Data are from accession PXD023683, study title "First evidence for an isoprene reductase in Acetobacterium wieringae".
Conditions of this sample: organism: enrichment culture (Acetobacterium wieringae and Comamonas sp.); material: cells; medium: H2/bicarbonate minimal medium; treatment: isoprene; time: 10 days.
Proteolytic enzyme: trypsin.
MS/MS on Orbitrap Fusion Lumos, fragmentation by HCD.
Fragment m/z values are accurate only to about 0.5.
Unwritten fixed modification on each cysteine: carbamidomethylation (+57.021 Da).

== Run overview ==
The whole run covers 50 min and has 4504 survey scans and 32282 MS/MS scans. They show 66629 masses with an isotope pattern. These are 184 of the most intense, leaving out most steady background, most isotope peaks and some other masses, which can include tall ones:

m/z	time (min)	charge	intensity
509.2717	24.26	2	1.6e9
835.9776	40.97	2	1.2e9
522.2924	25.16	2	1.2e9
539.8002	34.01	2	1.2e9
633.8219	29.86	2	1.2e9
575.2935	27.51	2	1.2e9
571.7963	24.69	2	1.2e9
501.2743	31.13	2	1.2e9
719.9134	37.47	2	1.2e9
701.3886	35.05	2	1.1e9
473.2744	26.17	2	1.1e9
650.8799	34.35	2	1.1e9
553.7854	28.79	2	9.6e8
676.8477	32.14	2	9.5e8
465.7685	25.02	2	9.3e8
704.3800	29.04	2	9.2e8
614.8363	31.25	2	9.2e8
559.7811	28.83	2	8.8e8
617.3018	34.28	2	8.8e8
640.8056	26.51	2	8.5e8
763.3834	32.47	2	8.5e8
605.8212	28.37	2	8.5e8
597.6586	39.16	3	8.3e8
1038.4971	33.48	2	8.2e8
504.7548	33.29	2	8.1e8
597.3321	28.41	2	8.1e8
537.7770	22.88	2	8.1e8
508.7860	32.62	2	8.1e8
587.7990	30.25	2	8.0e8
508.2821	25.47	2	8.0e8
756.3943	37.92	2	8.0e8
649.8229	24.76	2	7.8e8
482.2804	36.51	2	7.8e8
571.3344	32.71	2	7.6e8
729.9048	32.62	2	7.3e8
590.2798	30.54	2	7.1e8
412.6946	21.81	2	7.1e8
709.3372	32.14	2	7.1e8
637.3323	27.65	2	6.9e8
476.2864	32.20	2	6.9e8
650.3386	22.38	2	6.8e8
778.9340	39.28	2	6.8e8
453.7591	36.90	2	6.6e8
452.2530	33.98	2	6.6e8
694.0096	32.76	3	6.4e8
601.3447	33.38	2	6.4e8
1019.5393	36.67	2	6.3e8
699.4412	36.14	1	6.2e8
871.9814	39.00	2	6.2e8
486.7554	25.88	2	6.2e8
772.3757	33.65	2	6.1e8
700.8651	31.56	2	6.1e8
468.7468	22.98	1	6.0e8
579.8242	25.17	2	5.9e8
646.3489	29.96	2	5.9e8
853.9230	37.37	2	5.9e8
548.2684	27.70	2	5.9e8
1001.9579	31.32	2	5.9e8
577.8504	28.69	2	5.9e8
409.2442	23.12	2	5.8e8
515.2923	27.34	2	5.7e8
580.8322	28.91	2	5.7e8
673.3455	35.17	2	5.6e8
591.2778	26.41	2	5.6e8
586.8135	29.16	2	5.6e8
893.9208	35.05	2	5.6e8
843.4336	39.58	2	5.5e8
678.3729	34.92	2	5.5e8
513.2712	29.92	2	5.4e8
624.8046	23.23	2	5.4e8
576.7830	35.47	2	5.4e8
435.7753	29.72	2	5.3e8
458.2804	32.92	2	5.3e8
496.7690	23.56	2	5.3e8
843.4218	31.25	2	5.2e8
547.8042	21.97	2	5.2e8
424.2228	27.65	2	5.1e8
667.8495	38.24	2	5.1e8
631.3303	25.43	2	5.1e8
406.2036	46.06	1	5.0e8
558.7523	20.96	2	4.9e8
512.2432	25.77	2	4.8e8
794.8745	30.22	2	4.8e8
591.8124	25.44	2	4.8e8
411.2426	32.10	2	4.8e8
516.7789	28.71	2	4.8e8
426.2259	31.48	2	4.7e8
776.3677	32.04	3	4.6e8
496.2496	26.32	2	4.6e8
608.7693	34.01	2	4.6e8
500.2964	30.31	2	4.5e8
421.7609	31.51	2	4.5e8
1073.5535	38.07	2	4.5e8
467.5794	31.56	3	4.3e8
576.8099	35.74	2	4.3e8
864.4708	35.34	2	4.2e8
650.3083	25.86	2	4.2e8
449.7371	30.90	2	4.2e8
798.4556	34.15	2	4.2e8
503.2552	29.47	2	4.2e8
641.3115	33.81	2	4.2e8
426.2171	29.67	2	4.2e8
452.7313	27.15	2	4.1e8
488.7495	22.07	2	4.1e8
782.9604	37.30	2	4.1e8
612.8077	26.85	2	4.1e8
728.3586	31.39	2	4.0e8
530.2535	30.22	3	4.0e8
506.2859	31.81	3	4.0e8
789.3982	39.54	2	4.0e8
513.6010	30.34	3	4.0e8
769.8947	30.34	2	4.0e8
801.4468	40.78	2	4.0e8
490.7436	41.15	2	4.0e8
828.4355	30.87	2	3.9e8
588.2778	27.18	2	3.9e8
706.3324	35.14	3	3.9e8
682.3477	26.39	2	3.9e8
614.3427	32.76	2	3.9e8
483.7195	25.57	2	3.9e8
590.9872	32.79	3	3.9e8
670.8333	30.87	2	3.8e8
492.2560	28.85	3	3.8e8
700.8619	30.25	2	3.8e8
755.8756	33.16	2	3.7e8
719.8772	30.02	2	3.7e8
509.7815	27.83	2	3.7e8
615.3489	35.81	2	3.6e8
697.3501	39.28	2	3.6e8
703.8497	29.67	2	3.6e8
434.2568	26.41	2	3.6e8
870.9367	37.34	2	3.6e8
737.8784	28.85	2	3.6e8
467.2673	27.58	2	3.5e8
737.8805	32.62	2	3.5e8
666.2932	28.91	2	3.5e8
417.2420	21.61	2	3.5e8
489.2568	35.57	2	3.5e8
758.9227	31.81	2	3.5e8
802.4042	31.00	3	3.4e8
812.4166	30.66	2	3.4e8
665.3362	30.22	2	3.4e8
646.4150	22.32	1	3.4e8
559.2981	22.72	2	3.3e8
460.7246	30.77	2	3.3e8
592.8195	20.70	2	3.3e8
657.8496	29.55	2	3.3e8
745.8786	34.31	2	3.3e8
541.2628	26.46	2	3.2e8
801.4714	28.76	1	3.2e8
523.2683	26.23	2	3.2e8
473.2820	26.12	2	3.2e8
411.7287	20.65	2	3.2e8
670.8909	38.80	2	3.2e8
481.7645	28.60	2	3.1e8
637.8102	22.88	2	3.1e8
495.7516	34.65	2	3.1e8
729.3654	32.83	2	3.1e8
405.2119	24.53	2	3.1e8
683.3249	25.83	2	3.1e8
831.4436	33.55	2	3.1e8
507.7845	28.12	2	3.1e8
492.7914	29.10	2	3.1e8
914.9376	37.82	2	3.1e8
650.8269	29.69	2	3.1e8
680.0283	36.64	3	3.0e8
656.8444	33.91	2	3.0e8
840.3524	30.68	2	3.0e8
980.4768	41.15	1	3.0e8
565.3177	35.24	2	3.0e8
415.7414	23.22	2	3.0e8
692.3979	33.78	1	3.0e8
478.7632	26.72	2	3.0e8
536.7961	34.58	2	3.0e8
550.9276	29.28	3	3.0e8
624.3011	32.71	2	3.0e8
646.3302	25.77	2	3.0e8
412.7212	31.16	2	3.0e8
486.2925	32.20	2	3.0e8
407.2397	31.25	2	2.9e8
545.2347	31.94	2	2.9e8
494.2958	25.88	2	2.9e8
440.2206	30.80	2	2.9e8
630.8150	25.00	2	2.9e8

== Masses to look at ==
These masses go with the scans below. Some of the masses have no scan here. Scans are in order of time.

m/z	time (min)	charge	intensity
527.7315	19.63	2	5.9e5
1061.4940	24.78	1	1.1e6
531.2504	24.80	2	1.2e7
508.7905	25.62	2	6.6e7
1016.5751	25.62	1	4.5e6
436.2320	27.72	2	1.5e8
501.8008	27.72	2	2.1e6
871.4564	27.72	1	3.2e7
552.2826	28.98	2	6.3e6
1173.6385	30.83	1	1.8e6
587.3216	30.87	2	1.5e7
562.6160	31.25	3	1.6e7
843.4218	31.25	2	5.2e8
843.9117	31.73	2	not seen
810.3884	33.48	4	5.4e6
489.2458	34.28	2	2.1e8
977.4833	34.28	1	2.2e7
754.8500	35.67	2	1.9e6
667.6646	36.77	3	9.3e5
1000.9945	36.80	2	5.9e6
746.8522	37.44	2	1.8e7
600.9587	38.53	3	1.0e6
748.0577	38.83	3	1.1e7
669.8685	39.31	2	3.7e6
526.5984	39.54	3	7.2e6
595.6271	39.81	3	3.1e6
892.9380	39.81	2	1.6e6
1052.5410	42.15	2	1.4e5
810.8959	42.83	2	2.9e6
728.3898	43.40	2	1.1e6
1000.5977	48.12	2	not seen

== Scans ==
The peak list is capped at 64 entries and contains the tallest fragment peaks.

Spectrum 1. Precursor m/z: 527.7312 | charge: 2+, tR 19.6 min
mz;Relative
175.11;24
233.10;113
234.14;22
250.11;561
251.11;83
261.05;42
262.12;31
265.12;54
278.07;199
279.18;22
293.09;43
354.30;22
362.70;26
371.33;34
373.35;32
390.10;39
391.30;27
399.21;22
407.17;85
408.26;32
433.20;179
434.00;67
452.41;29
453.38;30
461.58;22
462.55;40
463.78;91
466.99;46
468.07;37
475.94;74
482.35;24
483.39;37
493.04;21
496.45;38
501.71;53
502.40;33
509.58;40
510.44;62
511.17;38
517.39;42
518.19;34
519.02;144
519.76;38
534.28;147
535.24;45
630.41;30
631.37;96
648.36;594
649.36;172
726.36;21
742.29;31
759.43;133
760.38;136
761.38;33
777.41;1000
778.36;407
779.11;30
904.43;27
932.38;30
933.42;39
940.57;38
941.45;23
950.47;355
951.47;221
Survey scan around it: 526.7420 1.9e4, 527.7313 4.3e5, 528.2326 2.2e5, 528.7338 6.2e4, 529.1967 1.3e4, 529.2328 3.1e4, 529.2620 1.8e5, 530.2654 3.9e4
Peak identities:
  175.11 y(1)
  262.12 y(2)
  433.20 y(4)
  534.28 y(5)
  648.36 y(6)
  777.41 y(7)
  278.07 b(2)
  407.17 b(3)
  630.41 y(6)-18
  631.37 y(6)-17
  759.43 y(7)-18
  760.38 y(7)-17
  261.05 b(2)-17
  390.10 b(3)-17
  250.11 a(2)
  519.02 prec-18^2+
  408.26 b(3) iso1
  535.24 y(5) iso1
  649.36 y(6) iso1
  761.38 y(7)-17 iso1
  778.36 y(7) iso1
Interpretation: NYENTGNSR
Confidence: high
Other candidates: none in contention

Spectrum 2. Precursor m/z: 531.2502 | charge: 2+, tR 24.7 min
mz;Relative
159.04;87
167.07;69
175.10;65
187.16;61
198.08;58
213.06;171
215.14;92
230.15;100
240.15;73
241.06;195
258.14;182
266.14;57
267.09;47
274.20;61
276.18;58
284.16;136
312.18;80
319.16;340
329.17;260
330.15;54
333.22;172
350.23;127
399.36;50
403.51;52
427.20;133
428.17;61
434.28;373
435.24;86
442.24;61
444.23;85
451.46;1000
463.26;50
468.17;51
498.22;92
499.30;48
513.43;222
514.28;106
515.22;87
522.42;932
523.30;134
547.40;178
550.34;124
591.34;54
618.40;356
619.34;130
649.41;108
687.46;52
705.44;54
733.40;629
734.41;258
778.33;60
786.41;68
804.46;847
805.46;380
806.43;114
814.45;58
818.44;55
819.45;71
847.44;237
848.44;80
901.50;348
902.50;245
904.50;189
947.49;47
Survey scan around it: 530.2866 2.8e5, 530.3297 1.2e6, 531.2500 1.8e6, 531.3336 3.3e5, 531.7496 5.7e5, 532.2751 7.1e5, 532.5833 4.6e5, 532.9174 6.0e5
Peak identities:
  276.18 y(2)
  333.22 y(3)
  434.28 y(4)
  547.40 y(5)
  274.20 y(5)^2+
  618.40 y(6)
  733.40 y(7)
  804.46 y(8)
  901.50 y(9)
  451.46 y(9)^2+
  258.14 b(2)
  329.17 b(3)
  444.23 b(4)
  240.15 b(2)-18
  312.18 b(3)-17
  427.20 b(4)-17
  230.15 a(2)
  522.42 prec-18^2+
  435.24 y(4) iso1
  619.34 y(6) iso1
  734.41 y(7) iso1
  805.46 y(8) iso1
  902.50 y(9) iso1
Interpretation: CPADAITGEK
Confidence: high
Other candidates: none in contention

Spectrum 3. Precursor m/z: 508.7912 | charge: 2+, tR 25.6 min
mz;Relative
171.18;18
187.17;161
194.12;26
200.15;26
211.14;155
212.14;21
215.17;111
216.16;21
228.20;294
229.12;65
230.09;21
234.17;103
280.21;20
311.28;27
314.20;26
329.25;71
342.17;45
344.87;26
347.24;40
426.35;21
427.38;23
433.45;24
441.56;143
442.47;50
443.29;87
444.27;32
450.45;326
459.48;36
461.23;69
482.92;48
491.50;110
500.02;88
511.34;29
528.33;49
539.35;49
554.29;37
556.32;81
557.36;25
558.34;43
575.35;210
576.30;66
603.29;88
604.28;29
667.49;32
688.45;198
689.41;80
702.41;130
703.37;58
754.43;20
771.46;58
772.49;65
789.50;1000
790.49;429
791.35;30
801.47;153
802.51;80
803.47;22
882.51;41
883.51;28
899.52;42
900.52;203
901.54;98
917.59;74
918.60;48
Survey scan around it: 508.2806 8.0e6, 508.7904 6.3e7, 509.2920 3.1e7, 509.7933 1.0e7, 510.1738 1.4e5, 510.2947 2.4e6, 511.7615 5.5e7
Peak identities:
  234.17 y(2)
  347.24 y(3)
  461.23 y(4)
  575.35 y(5)
  688.45 y(6)
  789.50 y(7)
  917.59 y(8)
  228.20 b(2)
  556.32 b(5)
  443.29 y(4)-18
  558.34 y(5)-17
  771.46 y(7)-18
  772.49 y(7)-17
  899.52 y(8)-18
  900.52 y(8)-17
  450.45 y(8)-18^2+
  211.14 b(2)-17
  311.28 b(3)-18
  539.35 b(5)-17
  200.15 a(2)
  528.33 a(5)
  500.02 prec-18^2+
  576.30 y(5) iso1
  689.41 y(6) iso1
  790.49 y(7) iso1
  901.54 y(8)-17 iso1
  918.60 y(8) iso1
Interpretation: VQTLNNISK
Confidence: high
Other candidates: none in contention

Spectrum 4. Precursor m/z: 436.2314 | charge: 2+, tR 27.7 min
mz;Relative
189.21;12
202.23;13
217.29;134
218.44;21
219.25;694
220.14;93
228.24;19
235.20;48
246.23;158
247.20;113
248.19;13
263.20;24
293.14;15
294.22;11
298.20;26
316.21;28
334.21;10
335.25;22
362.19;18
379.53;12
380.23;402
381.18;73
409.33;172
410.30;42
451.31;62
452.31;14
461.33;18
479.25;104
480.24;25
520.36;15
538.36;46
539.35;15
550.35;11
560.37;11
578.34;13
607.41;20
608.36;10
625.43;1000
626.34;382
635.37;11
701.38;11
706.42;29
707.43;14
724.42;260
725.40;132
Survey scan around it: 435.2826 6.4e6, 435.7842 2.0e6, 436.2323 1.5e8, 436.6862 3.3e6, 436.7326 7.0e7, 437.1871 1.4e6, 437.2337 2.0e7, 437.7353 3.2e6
Peak identities:
  246.23 y(2)
  409.33 y(3)
  538.36 y(4)
  625.43 y(5)
  724.42 y(6)
  247.20 b(2)
  725.40 b(6)
  706.42 y(6)-18
  316.21 b(3)-18
  219.25 a(2)
  410.30 y(3) iso1
  539.35 y(4) iso1
Interpretation: FVSEYVK
Confidence: high
Other candidates: none in contention

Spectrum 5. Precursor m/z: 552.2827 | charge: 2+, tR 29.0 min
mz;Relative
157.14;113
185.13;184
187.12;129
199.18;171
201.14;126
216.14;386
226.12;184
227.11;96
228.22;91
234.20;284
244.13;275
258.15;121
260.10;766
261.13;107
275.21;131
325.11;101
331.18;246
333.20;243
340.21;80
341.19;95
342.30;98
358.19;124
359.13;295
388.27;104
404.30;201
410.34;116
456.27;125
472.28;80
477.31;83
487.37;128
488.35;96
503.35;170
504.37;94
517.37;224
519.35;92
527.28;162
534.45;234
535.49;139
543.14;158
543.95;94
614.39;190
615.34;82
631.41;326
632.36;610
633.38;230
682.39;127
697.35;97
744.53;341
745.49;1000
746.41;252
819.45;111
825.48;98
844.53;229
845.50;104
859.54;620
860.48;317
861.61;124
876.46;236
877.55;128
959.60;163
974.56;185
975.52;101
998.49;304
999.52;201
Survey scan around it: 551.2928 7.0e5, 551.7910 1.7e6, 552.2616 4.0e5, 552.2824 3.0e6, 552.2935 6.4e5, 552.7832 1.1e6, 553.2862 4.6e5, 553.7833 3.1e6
Peak identities:
  275.21 y(2)
  388.27 y(3)
  503.35 y(4)
  632.36 y(5)
  745.49 y(6)
  844.53 y(7)
  959.60 y(8)
  260.10 b(3)
  359.13 b(4)
  472.28 b(5)
  258.15 y(2)-17
  614.39 y(5)-18
  341.19 b(4)-18
  331.18 a(4)
  633.38 y(5) iso1
  746.41 y(6) iso1
  845.50 y(7) iso1
Interpretation: SGDVIEDIQK
Confidence: high
Other candidates: none in contention

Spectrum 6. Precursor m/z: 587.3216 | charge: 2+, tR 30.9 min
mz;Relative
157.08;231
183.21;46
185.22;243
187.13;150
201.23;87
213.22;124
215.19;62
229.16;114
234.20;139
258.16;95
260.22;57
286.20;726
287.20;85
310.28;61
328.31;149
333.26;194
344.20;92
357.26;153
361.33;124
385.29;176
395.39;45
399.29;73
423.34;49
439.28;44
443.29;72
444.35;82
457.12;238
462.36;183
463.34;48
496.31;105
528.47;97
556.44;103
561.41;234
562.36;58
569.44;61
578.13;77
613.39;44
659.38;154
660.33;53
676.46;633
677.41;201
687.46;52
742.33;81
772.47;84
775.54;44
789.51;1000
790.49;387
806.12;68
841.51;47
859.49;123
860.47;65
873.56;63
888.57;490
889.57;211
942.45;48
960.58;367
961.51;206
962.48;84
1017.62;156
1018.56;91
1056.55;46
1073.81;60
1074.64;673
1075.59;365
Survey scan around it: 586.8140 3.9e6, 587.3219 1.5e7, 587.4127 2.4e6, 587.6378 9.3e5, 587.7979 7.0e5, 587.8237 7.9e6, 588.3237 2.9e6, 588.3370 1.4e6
Peak identities:
  234.20 y(2)
  333.26 y(3)
  462.36 y(4)
  561.41 y(5)
  676.46 y(6)
  789.51 y(7)
  395.39 y(7)^2+
  888.57 y(8)
  1017.62 y(9)
  1074.64 y(10)
  157.08 b(2)
  286.20 b(3)
  385.29 b(4)
  613.39 b(6)
  841.51 b(8)
  444.35 y(4)-18
  659.38 y(6)-17
  772.47 y(7)-17
  1056.55 y(10)-18
  258.16 a(3)
  357.26 a(4)
  463.34 y(4) iso1
  562.36 y(5) iso1
  660.33 y(6)-17 iso1
  677.41 y(6) iso1
  790.49 y(7) iso1
  889.57 y(8) iso1
  1018.56 y(9) iso1
  1075.59 y(10) iso1
Interpretation: VGEVIDVEVSK
Confidence: high
Other candidates: none in contention

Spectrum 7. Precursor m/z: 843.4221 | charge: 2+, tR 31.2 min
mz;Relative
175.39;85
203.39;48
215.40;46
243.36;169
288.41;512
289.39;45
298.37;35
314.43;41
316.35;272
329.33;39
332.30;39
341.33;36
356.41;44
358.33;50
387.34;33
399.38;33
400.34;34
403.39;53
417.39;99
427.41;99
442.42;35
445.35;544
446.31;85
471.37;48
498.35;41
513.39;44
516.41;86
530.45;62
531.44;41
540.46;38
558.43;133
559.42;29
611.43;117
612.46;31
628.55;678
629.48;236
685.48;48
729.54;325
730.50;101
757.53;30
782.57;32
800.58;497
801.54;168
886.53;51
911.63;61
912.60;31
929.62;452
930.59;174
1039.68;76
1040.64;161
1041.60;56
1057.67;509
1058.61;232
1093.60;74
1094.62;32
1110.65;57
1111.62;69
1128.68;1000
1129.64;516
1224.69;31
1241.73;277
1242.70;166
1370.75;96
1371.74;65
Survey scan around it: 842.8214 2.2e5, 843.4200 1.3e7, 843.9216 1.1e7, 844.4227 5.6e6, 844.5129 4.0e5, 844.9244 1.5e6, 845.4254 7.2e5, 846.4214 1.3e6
Peak identities:
  175.39 y(1)
  288.41 y(2)
  403.39 y(3)
  531.44 y(4)
  628.55 y(5)
  729.54 y(6)
  800.58 y(7)
  929.62 y(8)
  1057.67 y(9)
  1128.68 y(10)
  1241.73 y(11)
  1370.75 y(12)
  316.35 b(3)
  445.35 b(4)
  558.43 b(5)
  629.48 b(6)
  757.53 b(7)
  886.53 b(8)
  513.39 y(4)-18
  782.57 y(7)-18
  911.63 y(8)-18
  1039.68 y(9)-18
  1110.65 y(10)-18
  1111.62 y(10)-17
  1224.69 y(11)-17
  298.37 b(3)-18
  427.41 b(4)-18
  540.46 b(5)-18
  417.39 a(4)
  530.45 a(5)
  611.43 b(6)-18 or y(5)-17
  1040.64 b(10)-18 or y(9)-17
  446.31 b(4) iso1
  559.42 b(5) iso1
  730.50 y(6) iso1
  801.54 y(7) iso1
  930.59 y(8) iso1
  1129.64 y(10) iso1
  1242.70 y(11) iso1
  1371.74 y(12) iso1
Interpretation: SDIEIAQEATPQDIR
Confidence: high
Other candidates: none in contention

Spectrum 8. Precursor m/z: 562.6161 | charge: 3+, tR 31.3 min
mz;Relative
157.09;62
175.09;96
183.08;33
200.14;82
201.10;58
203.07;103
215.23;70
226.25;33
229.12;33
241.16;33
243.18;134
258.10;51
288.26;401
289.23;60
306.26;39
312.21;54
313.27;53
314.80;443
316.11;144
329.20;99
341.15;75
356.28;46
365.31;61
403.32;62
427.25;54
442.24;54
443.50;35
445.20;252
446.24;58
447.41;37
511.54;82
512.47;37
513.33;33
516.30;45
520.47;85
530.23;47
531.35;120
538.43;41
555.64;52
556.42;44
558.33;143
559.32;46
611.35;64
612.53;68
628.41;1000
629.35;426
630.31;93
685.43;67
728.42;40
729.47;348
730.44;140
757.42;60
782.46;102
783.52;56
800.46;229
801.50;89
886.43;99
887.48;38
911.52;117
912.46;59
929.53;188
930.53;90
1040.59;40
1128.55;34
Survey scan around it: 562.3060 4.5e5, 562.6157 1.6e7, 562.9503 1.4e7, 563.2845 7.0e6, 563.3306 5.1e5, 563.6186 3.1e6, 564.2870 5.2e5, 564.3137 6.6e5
Same neutral mass as scan 7, in a different charge state and at about the same time. The peaks in common include that scan's y(2), y(3), y(4), y(5), y(6), y(7), y(8) and y(10).
Peak identities:
  288.26 y(2)
  403.32 y(3)
  531.35 y(4)
  628.41 y(5)
  314.80 y(5)^2+
  729.47 y(6)
  365.31 y(6)^2+
  800.46 y(7)
  929.53 y(8)
  1128.55 y(10)
  203.07 b(2)
  316.11 b(3)
  445.20 b(4)
  558.33 b(5)
  757.42 b(7)
  886.43 b(8)
  157.09 y(1)-18
  782.46 y(7)-18
  911.52 y(8)-18
  520.47 y(9)-18^2+
  427.25 b(4)-18
  175.09 y(1) or a(2)
  446.24 b(4) iso1
  559.32 b(5) iso1
  730.44 y(6) iso1
  783.52 y(7)-18 iso1
  801.50 y(7) iso1
  887.48 b(8) iso1
  930.53 y(8) iso1
Interpretation: SDIEIAQEATPQDIR
Confidence: high
Other candidates: none in contention

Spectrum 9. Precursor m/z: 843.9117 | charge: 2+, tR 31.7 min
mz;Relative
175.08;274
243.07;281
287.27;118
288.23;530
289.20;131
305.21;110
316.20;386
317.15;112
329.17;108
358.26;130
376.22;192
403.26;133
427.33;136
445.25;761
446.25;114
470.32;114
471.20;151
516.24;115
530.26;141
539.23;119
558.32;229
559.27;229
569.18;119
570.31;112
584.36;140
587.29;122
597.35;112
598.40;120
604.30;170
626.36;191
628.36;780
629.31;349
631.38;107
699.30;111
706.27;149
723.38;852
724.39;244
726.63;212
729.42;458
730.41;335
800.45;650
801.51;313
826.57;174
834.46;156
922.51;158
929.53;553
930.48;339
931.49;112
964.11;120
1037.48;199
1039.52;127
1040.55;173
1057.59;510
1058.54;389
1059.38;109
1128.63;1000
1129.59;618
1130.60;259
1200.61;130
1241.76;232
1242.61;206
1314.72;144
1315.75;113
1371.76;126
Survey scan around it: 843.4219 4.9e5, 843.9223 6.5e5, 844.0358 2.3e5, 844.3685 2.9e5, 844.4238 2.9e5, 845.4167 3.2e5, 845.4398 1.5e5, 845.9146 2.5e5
Relative to scan 7, the neutral mass is about 0.98 Da heavier. The peaks in common include that scan's b(3), b(4), b(5), y(3), y(5), y(6), y(7) and y(8).
Peak identities:
  403.26 y(3)
  628.36 y(5)
  729.42 y(6)
  800.45 y(7)
  929.53 y(8)
  1058.54 y(9)
  1129.59 y(10)
  1242.61 y(11)
  1371.76 y(12)
  316.20 b(3)
  445.25 b(4)
  558.32 b(5)
  1040.55 y(9)-18
  530.26 a(5)
  175.08 a(2) or y(1)
  288.23 y(2) or a(3)
  446.25 b(4) iso1
  801.51 y(7) iso1
  930.48 y(8) iso1
  1059.38 y(9) iso1
  1130.60 y(10) iso1
Interpretation: SDIEIAQ(deam)EATPQDIR
Confidence: fairly high
Other candidates: none in contention

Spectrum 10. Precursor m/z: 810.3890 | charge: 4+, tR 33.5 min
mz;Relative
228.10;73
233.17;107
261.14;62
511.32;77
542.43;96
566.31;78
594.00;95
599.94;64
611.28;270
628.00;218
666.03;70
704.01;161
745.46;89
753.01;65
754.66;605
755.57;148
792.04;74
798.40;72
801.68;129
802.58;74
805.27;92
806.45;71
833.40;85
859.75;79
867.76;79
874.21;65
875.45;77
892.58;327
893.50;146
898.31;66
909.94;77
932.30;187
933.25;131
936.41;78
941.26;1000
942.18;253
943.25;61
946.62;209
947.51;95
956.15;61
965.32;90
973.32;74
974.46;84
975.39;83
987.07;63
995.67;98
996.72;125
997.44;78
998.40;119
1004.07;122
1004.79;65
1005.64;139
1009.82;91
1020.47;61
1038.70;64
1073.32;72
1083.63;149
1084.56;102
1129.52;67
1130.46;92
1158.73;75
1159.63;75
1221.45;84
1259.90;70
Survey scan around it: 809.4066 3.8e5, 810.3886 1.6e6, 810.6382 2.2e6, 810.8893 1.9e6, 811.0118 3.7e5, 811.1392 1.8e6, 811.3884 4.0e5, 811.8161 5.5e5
Peak identities: none made
Interpretation: unassigned

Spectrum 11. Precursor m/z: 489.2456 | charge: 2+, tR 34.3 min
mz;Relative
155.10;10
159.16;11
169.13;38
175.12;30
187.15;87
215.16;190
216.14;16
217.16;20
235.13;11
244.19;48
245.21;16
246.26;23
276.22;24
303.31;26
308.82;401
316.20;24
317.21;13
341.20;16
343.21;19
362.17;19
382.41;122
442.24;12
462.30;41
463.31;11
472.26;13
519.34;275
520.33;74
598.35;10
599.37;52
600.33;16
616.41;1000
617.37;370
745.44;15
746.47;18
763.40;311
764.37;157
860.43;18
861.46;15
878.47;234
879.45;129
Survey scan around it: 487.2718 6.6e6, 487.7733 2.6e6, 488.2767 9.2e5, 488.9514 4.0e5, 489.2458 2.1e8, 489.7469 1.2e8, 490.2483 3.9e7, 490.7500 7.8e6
Peak identities:
  175.12 y(1)
  276.22 y(2)
  462.30 y(3)
  519.34 y(4)
  616.41 y(5)
  308.82 y(5)^2+
  763.40 y(6)
  382.41 y(6)^2+
  878.47 y(7)
  215.16 b(2)
  599.37 y(5)-17
  187.15 a(2)
  159.16 imm(W)
  463.31 y(3) iso1
  520.33 y(4) iso1
  600.33 y(5)-17 iso1
  617.37 y(5) iso1
  764.37 y(6) iso1
  879.45 y(7) iso1
Interpretation: VDFPGWTR
Confidence: high
Other candidates: none in contention

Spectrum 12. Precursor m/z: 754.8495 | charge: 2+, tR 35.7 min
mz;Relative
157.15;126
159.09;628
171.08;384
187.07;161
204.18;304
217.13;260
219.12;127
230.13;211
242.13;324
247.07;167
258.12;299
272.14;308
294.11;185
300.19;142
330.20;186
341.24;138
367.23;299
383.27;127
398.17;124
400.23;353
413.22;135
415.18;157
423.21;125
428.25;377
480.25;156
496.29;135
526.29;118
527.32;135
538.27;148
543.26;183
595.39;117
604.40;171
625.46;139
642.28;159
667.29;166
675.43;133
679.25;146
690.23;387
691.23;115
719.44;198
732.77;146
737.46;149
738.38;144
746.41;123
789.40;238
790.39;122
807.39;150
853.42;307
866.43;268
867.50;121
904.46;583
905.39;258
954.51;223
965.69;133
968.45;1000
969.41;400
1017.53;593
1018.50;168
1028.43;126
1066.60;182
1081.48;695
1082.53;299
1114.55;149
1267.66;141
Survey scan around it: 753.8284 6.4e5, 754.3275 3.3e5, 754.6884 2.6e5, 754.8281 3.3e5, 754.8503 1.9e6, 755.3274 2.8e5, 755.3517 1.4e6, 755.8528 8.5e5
Peak identities:
  294.11 y(2)
  423.21 y(3)
  538.27 y(4)
  667.29 y(5)
  853.42 y(7)
  968.45 y(8)
  1081.48 y(9)
  1267.66 y(10)
  171.08 b(2)
  242.13 b(3)
  428.25 b(4)
  737.46 b(7)-18
  400.23 a(4)
  159.09 imm(W)
  969.41 y(8) iso1
  1082.53 y(9) iso1
Interpretation: GLAWIDVSEDEM(ox)K
Confidence: high
Other candidates: none in contention

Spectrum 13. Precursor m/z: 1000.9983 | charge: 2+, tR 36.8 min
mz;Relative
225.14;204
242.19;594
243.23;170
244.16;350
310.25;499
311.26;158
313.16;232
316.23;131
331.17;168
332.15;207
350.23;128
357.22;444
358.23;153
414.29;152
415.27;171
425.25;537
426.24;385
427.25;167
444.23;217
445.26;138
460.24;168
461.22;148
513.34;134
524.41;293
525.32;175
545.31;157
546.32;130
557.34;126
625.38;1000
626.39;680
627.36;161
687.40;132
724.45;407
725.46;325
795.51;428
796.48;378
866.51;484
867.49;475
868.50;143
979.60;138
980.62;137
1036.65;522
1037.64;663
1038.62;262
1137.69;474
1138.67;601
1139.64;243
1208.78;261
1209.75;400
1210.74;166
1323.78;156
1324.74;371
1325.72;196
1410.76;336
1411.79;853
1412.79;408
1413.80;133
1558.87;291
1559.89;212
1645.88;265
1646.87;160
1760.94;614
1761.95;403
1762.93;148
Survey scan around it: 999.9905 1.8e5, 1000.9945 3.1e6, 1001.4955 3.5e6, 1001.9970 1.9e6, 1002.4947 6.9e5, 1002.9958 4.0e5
Peak identities:
  310.25 y(2)
  425.25 y(3)
  524.41 y(4)
  625.38 y(5)
  724.45 y(6)
  795.51 y(7)
  866.51 y(8)
  979.60 y(9)
  1036.65 y(10)
  1137.69 y(11)
  1208.78 y(12)
  1323.78 y(13)
  1410.76 y(14)
  242.19 b(2)
  357.22 b(3)
  444.23 b(4)
  225.14 b(2)-17
  1558.87 b(16)-18
  358.23 b(3) iso1
  1559.89 b(16)-18 iso1
Interpretation: IQDSFSDATGLAAVTVDYK
Confidence: high
Other candidates: none in contention

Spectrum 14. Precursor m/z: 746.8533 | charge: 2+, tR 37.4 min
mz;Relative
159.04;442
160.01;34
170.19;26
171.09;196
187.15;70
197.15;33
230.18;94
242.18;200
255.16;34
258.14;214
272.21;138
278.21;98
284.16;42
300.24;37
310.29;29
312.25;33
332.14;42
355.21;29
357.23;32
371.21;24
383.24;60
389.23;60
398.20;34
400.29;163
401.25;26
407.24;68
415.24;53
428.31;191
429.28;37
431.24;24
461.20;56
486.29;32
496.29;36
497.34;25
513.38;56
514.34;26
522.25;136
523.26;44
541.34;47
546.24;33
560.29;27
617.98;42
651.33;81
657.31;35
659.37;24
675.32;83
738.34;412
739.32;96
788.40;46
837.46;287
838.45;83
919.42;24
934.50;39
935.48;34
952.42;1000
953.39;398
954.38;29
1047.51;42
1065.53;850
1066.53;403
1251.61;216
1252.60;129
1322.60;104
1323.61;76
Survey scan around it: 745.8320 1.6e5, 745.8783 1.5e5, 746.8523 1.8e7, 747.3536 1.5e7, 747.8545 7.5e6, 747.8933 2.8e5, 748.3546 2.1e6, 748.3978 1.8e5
Against scan 12, this peptide measures about 15.99 Da lighter. The peaks in common include that scan's b(2), b(3) and b(4). Shifted by that mass: that scan's y(2) to 278.21, y(3) to 407.24, y(4) to 522.25, y(5) to 651.33, y(7) to 837.46.
Peak identities:
  278.21 y(2)
  407.24 y(3)
  522.25 y(4)
  651.33 y(5)
  738.34 y(6)
  837.46 y(7)
  952.42 y(8)
  1065.53 y(9)
  1251.61 y(10)
  1322.60 y(11)
  171.09 b(2)
  242.18 b(3)
  428.31 b(4)
  541.34 b(5)
  389.23 y(3)-18
  934.50 y(8)-18
  1047.51 y(9)-18
  400.29 a(4)
  513.38 a(5)
  159.04 imm(W)
  429.28 b(4) iso1
  739.32 y(6) iso1
  838.45 y(7) iso1
  953.39 y(8) iso1
  1066.53 y(9) iso1
  1252.60 y(10) iso1
  1323.61 y(11) iso1
Interpretation: GLAWIDVSEDEMK
Confidence: high
Other candidates: none in contention

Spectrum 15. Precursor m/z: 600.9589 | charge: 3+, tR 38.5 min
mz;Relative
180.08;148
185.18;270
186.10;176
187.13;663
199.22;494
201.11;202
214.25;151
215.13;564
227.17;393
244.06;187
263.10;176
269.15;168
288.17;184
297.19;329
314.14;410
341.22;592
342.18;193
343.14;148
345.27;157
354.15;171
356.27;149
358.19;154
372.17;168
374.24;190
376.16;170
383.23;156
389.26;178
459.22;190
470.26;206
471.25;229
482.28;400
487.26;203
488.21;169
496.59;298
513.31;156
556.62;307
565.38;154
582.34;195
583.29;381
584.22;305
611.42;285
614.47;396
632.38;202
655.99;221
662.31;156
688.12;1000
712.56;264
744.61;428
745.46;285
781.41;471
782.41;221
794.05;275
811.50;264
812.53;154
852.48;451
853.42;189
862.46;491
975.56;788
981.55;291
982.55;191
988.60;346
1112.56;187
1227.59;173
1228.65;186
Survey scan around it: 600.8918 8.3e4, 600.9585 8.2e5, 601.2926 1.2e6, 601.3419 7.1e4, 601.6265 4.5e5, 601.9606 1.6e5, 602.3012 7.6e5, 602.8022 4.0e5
Peak identities:
  345.27 y(3)
  482.28 y(4)
  611.42 y(5)
  781.41 y(7)
  852.48 y(8)
  981.55 y(9)
  1112.56 y(10)
  556.62 y(10)^2+
  1227.59 y(11)
  614.47 y(11)^2+
  688.12 y(12)^2+
  459.22 y(12)^3+
  744.61 y(13)^2+
  496.59 y(13)^3+
  794.05 y(14)^2+
  215.13 b(2)
  314.14 b(3)
  187.13 a(2)
  782.41 y(7) iso1
  853.42 y(8) iso1
  982.55 y(9) iso1
Interpretation: DVVIM(ox)DMEAGIEHLGR
Confidence: high
Other candidates: none in contention

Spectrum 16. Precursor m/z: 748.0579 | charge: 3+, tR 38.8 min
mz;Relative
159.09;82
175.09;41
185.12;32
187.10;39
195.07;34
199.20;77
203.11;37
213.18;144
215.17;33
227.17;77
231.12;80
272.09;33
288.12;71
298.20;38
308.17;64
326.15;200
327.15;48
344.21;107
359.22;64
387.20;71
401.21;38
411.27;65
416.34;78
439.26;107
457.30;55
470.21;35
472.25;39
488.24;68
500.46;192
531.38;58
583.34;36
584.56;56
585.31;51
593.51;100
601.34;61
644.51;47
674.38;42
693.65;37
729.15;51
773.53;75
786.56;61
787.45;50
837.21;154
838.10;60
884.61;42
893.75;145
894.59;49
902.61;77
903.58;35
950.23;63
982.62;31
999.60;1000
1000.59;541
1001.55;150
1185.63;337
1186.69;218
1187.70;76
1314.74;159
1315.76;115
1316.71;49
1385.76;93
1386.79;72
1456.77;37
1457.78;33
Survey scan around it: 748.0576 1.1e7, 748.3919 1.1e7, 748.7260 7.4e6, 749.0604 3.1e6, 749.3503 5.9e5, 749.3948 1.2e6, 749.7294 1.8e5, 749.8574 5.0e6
Peak identities:
  175.09 y(1)
  416.34 y(3)
  531.38 y(4)
  644.51 y(5)
  773.53 y(6)
  902.61 y(7)
  999.60 y(8)
  500.46 y(8)^2+
  1185.63 y(9)
  593.51 y(9)^2+
  1314.74 y(10)
  1385.76 y(11)
  693.65 y(11)^2+
  1456.77 y(12)
  729.15 y(12)^2+
  837.21 y(14)^2+
  893.75 y(15)^2+
  950.23 y(16)^2+
  231.12 b(2)
  344.21 b(3)
  457.30 b(4)
  982.62 y(8)-17
  213.18 b(2)-18
  326.15 b(3)-18
  203.11 a(2)
  439.26 b(4)-18 or y(10)^3+
  159.09 imm(W)
  903.58 y(7) iso1
  1000.59 y(8) iso1
  1186.69 y(9) iso1
  1315.76 y(10) iso1
  1386.79 y(11) iso1
  1457.78 y(12) iso1
Interpretation: ETIILTDAAEWPEEIDLKR
Confidence: high
Other candidates: none in contention

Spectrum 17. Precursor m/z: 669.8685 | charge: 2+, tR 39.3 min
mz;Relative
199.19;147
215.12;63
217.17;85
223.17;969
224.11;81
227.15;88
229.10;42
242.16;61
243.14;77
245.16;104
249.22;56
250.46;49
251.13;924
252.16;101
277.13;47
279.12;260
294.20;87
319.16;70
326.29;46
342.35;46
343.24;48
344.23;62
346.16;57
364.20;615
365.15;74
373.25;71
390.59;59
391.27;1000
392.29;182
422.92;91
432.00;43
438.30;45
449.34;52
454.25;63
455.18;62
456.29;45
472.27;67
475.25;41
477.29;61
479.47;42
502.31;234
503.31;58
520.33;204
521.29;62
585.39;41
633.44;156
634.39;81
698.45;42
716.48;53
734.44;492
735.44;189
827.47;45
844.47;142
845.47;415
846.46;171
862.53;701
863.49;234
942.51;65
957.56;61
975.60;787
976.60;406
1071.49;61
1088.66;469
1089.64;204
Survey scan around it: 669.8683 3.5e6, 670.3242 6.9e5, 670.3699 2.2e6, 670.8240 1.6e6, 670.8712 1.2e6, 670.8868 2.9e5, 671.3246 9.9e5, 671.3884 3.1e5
Peak identities:
  294.20 y(2)
  391.27 y(3)
  520.33 y(4)
  633.44 y(5)
  734.44 y(6)
  862.53 y(7)
  975.60 y(8)
  1088.66 y(9)
  251.13 b(2)
  364.20 b(3)
  477.29 b(4)
  277.13 y(2)-17
  373.25 y(3)-18
  502.31 y(4)-18
  716.48 y(6)-18
  844.47 y(7)-18
  845.47 y(7)-17
  422.92 y(7)-18^2+
  957.56 y(8)-18
  346.16 b(3)-18
  223.17 a(2)
  449.34 a(4)
  365.15 b(3) iso1
  392.29 y(3) iso1
  521.29 y(4) iso1
  634.39 y(5) iso1
  735.44 y(6) iso1
  846.46 y(7)-17 iso1
  863.49 y(7) iso1
  976.60 y(8) iso1
  1089.64 y(9) iso1
Interpretation: SYLLQTLEPFK
Confidence: high
Other candidates: none in contention

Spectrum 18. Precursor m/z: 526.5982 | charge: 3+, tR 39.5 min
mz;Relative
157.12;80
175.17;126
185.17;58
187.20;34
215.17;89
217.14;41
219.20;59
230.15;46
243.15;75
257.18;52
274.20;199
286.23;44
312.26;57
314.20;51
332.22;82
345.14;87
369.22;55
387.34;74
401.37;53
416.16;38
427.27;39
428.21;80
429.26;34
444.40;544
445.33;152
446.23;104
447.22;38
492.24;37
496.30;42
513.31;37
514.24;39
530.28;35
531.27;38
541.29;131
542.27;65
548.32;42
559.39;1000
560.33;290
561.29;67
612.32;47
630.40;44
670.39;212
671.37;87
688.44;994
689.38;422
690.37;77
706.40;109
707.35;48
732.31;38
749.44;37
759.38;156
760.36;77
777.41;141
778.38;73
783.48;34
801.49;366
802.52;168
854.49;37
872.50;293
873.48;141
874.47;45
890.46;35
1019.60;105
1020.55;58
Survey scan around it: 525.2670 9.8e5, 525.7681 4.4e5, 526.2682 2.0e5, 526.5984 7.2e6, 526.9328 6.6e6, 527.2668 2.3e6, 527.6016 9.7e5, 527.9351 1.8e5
Peak identities:
  175.17 y(1)
  274.20 y(2)
  387.34 y(3)
  444.40 y(4)
  559.39 y(5)
  688.44 y(6)
  801.49 y(7)
  401.37 y(7)^2+
  872.50 y(8)
  230.15 b(3)
  345.14 b(4)
  706.40 b(7)
  777.41 b(8)
  890.46 b(9)
  157.12 y(1)-18
  257.18 y(2)-17
  670.39 y(6)-18
  783.48 y(7)-18
  854.49 y(8)-18
  541.29 b(6)-18
  759.38 b(8)-18
  531.27 a(6)
  1019.60 y(9) or b(10)
  445.33 y(4) iso1
  560.33 y(5) iso1
  689.38 y(6) iso1
  707.35 b(7) iso1
  760.36 b(8)-18 iso1
  778.38 b(8) iso1
  802.52 y(7) iso1
  873.48 y(8) iso1
Interpretation: GGDDTLFALEDGIVR
Confidence: high
Other candidates: none in contention

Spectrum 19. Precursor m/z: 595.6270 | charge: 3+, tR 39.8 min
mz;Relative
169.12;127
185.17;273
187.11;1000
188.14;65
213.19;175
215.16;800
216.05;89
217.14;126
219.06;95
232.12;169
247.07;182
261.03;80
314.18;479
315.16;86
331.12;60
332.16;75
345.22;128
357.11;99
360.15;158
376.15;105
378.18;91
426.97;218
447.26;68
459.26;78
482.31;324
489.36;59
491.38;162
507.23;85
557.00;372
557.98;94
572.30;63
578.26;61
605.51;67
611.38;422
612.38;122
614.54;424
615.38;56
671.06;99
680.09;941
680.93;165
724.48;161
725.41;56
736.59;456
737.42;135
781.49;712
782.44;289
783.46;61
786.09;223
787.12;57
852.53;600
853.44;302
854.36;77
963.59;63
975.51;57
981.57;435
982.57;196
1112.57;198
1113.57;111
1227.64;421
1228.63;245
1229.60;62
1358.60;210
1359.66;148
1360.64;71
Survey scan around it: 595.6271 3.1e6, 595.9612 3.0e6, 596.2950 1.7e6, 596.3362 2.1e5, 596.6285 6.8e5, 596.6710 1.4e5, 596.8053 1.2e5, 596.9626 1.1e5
Compared with scan 15, this peptide measures about 16.00 Da lighter. Recurring here: that scan's y(5), y(7), y(8), y(9), y(10), y(10)^2+, y(11) and y(11)^2+. Moved by the same mass, divided by the ion's charge: scan 15's y(12)^2+ to 680.09, y(13)^2+ to 736.59, y(14)^2+ to 786.09.
Peak identities:
  232.12 y(2)
  345.22 y(3)
  482.31 y(4)
  611.38 y(5)
  724.48 y(6)
  781.49 y(7)
  852.53 y(8)
  426.97 y(8)^2+
  981.57 y(9)
  1112.57 y(10)
  557.00 y(10)^2+
  1227.64 y(11)
  614.54 y(11)^2+
  1358.60 y(12)
  680.09 y(12)^2+
  736.59 y(13)^2+
  786.09 y(14)^2+
  215.16 b(2)
  314.18 b(3)
  963.59 y(9)-18
  605.51 y(11)-18^2+
  671.06 y(12)-18^2+
  187.11 a(2)
  491.38 y(9)^2+ or y(13)^3+
  612.38 y(5) iso1
  725.41 y(6) iso1
  782.44 y(7) iso1
  853.44 y(8) iso1
  982.57 y(9) iso1
  1113.57 y(10) iso1
  1228.63 y(11) iso1
  1359.66 y(12) iso1
Interpretation: DVVIMDMEAGIEHLGR
Confidence: high
Other candidates: none in contention

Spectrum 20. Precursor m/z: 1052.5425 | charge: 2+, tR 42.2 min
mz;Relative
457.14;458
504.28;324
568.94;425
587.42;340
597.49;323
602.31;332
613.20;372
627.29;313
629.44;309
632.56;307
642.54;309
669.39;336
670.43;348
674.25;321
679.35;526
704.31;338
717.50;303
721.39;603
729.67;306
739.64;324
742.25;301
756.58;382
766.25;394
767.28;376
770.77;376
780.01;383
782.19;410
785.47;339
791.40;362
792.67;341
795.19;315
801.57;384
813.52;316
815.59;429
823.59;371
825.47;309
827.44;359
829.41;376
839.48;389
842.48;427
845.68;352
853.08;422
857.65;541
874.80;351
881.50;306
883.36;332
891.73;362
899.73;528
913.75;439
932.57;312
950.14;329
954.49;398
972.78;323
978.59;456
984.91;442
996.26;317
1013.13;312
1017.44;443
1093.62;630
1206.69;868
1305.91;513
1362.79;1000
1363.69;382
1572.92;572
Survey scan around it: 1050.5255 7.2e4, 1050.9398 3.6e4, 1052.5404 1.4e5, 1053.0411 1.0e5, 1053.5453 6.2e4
Peak identities:
  721.39 y(7)
  978.59 y(10)
  1093.62 y(11)
  1206.69 y(12)
  1305.91 y(13)
  1362.79 y(14)
  1572.92 y(16)
  815.59 y(17)^2+
  742.25 b(7)
  457.14 b(4)-18
  1363.69 y(14) iso1
Interpretation: MDNNGPIGVIDSGIGGFTVLK
Confidence: high
Other candidates: none in contention

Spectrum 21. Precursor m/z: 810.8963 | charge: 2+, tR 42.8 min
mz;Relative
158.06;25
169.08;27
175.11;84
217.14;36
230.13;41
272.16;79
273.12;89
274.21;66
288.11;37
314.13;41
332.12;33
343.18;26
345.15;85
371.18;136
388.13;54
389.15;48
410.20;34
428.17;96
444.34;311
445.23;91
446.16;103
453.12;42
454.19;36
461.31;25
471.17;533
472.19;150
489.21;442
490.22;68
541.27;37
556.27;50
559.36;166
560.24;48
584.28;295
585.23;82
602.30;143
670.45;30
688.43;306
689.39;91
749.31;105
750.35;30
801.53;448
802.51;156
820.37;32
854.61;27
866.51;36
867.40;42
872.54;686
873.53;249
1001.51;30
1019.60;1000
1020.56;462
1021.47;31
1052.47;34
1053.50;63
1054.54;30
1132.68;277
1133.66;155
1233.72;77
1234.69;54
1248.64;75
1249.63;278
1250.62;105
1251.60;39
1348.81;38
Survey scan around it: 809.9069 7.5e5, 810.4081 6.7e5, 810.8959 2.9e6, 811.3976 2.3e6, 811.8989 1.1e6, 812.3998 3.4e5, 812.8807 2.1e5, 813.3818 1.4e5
Compared with scan 18, the neutral mass is about 43.01 Da heavier. Recurring here: scan 18's y(1), y(2), y(4), y(5), y(6), y(7) and y(8). Moved by the same mass: that scan's b(3) to 273.12, b(4) to 388.13, b(7) to 749.31, b(8) to 820.37.
Peak identities:
  175.11 y(1)
  274.21 y(2)
  444.34 y(4)
  559.36 y(5)
  688.43 y(6)
  801.53 y(7)
  872.54 y(8)
  1019.60 y(9)
  1132.68 y(10)
  1233.72 y(11)
  1348.81 y(12)
  158.06 b(2)
  273.12 b(3)
  388.13 b(4)
  489.21 b(5)
  602.30 b(6)
  749.31 b(7)
  820.37 b(8)
  541.27 y(5)-18
  670.45 y(6)-18
  854.61 y(8)-18
  1001.51 y(9)-18
  371.18 b(4)-17
  471.17 b(5)-18
  584.28 b(6)-18
  461.31 a(5)
  445.23 y(4) iso1
  472.19 b(5)-18 iso1
  490.22 b(5) iso1
  560.24 y(5) iso1
  585.23 b(6)-18 iso1
  689.39 y(6) iso1
  750.35 b(7) iso1
  802.51 y(7) iso1
  873.53 y(8) iso1
  1020.56 y(9) iso1
  1133.66 y(10) iso1
Interpretation: (carb)-GGDDTLFALEDGIVR
Confidence: fairly high
Other candidates: none in contention

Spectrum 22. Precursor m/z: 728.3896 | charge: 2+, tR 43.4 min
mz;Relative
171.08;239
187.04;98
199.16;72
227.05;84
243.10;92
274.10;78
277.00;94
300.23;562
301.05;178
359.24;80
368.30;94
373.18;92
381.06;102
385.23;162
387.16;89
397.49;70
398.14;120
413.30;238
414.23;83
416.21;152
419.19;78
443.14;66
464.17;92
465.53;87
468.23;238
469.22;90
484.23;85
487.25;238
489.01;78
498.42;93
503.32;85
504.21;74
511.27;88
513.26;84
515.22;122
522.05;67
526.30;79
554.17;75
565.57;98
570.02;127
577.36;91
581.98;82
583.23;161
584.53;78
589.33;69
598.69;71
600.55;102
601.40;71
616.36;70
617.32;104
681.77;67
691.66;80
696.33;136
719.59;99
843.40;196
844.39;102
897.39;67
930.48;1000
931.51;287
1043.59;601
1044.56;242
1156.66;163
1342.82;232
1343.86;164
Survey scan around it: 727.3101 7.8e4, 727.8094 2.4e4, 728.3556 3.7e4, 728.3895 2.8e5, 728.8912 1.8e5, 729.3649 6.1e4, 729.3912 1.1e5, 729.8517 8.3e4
Peak identities:
  468.23 y(4)
  583.23 y(5)
  696.33 y(6)
  843.40 y(7)
  930.48 y(8)
  1043.59 y(9)
  1156.66 y(10)
  1342.82 y(12)
  171.08 b(2)
  300.23 b(3)
  413.30 b(4)
  526.30 b(5)
  385.23 a(4)
  498.42 a(5)
  719.59 prec-18^2+
  414.23 b(4) iso1
  469.22 y(4) iso1
  844.39 y(7) iso1
  931.51 y(8) iso1
  1044.56 y(9) iso1
  1343.86 y(12) iso1
Interpretation: IGELLSFLDSYAK
Confidence: high
Other candidates: none in contention

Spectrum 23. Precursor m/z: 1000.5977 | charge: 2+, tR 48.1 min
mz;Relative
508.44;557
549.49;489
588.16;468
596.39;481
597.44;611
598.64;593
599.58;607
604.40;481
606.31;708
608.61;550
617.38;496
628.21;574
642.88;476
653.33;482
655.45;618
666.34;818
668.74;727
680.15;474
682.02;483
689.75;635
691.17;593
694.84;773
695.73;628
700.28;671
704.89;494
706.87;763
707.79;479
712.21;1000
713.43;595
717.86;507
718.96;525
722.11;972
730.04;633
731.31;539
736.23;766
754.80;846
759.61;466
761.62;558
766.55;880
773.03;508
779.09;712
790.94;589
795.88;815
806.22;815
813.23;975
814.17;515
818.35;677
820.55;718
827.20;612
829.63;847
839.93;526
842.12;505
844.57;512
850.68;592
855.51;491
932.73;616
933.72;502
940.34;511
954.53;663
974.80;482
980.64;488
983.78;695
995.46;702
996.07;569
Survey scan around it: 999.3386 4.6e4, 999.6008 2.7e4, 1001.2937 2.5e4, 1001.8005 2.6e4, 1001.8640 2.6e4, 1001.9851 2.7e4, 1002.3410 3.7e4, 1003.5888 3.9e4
Peak identities: none made
Interpretation: no confident match

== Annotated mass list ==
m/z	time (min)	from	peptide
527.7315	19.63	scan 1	NYENTGNSR
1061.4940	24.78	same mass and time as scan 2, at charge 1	CPADAITGEK
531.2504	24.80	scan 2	CPADAITGEK
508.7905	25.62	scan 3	VQTLNNISK
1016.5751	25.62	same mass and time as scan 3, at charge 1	VQTLNNISK
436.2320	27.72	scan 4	FVSEYVK
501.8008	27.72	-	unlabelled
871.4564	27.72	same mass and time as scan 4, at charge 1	FVSEYVK
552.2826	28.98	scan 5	SGDVIEDIQK
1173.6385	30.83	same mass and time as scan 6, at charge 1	VGEVIDVEVSK
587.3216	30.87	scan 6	VGEVIDVEVSK
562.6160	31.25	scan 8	SDIEIAQEATPQDIR
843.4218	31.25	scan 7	SDIEIAQEATPQDIR
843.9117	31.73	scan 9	SDIEIAQ(deam)EATPQDIR
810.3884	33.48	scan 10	unlabelled
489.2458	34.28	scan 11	VDFPGWTR
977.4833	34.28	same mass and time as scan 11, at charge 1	VDFPGWTR
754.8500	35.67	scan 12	GLAWIDVSEDEM(ox)K
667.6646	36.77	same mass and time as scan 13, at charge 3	IQDSFSDATGLAAVTVDYK
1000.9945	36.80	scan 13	IQDSFSDATGLAAVTVDYK
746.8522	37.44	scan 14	GLAWIDVSEDEMK
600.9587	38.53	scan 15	DVVIM(ox)DMEAGIEHLGR
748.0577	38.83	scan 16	ETIILTDAAEWPEEIDLKR
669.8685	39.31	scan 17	SYLLQTLEPFK
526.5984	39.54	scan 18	GGDDTLFALEDGIVR
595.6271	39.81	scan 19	DVVIMDMEAGIEHLGR
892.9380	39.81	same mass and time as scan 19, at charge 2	DVVIMDMEAGIEHLGR
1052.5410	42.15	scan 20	MDNNGPIGVIDSGIGGFTVLK
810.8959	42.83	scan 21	(carb)-GGDDTLFALEDGIVR
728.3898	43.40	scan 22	IGELLSFLDSYAK
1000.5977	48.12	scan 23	unlabelled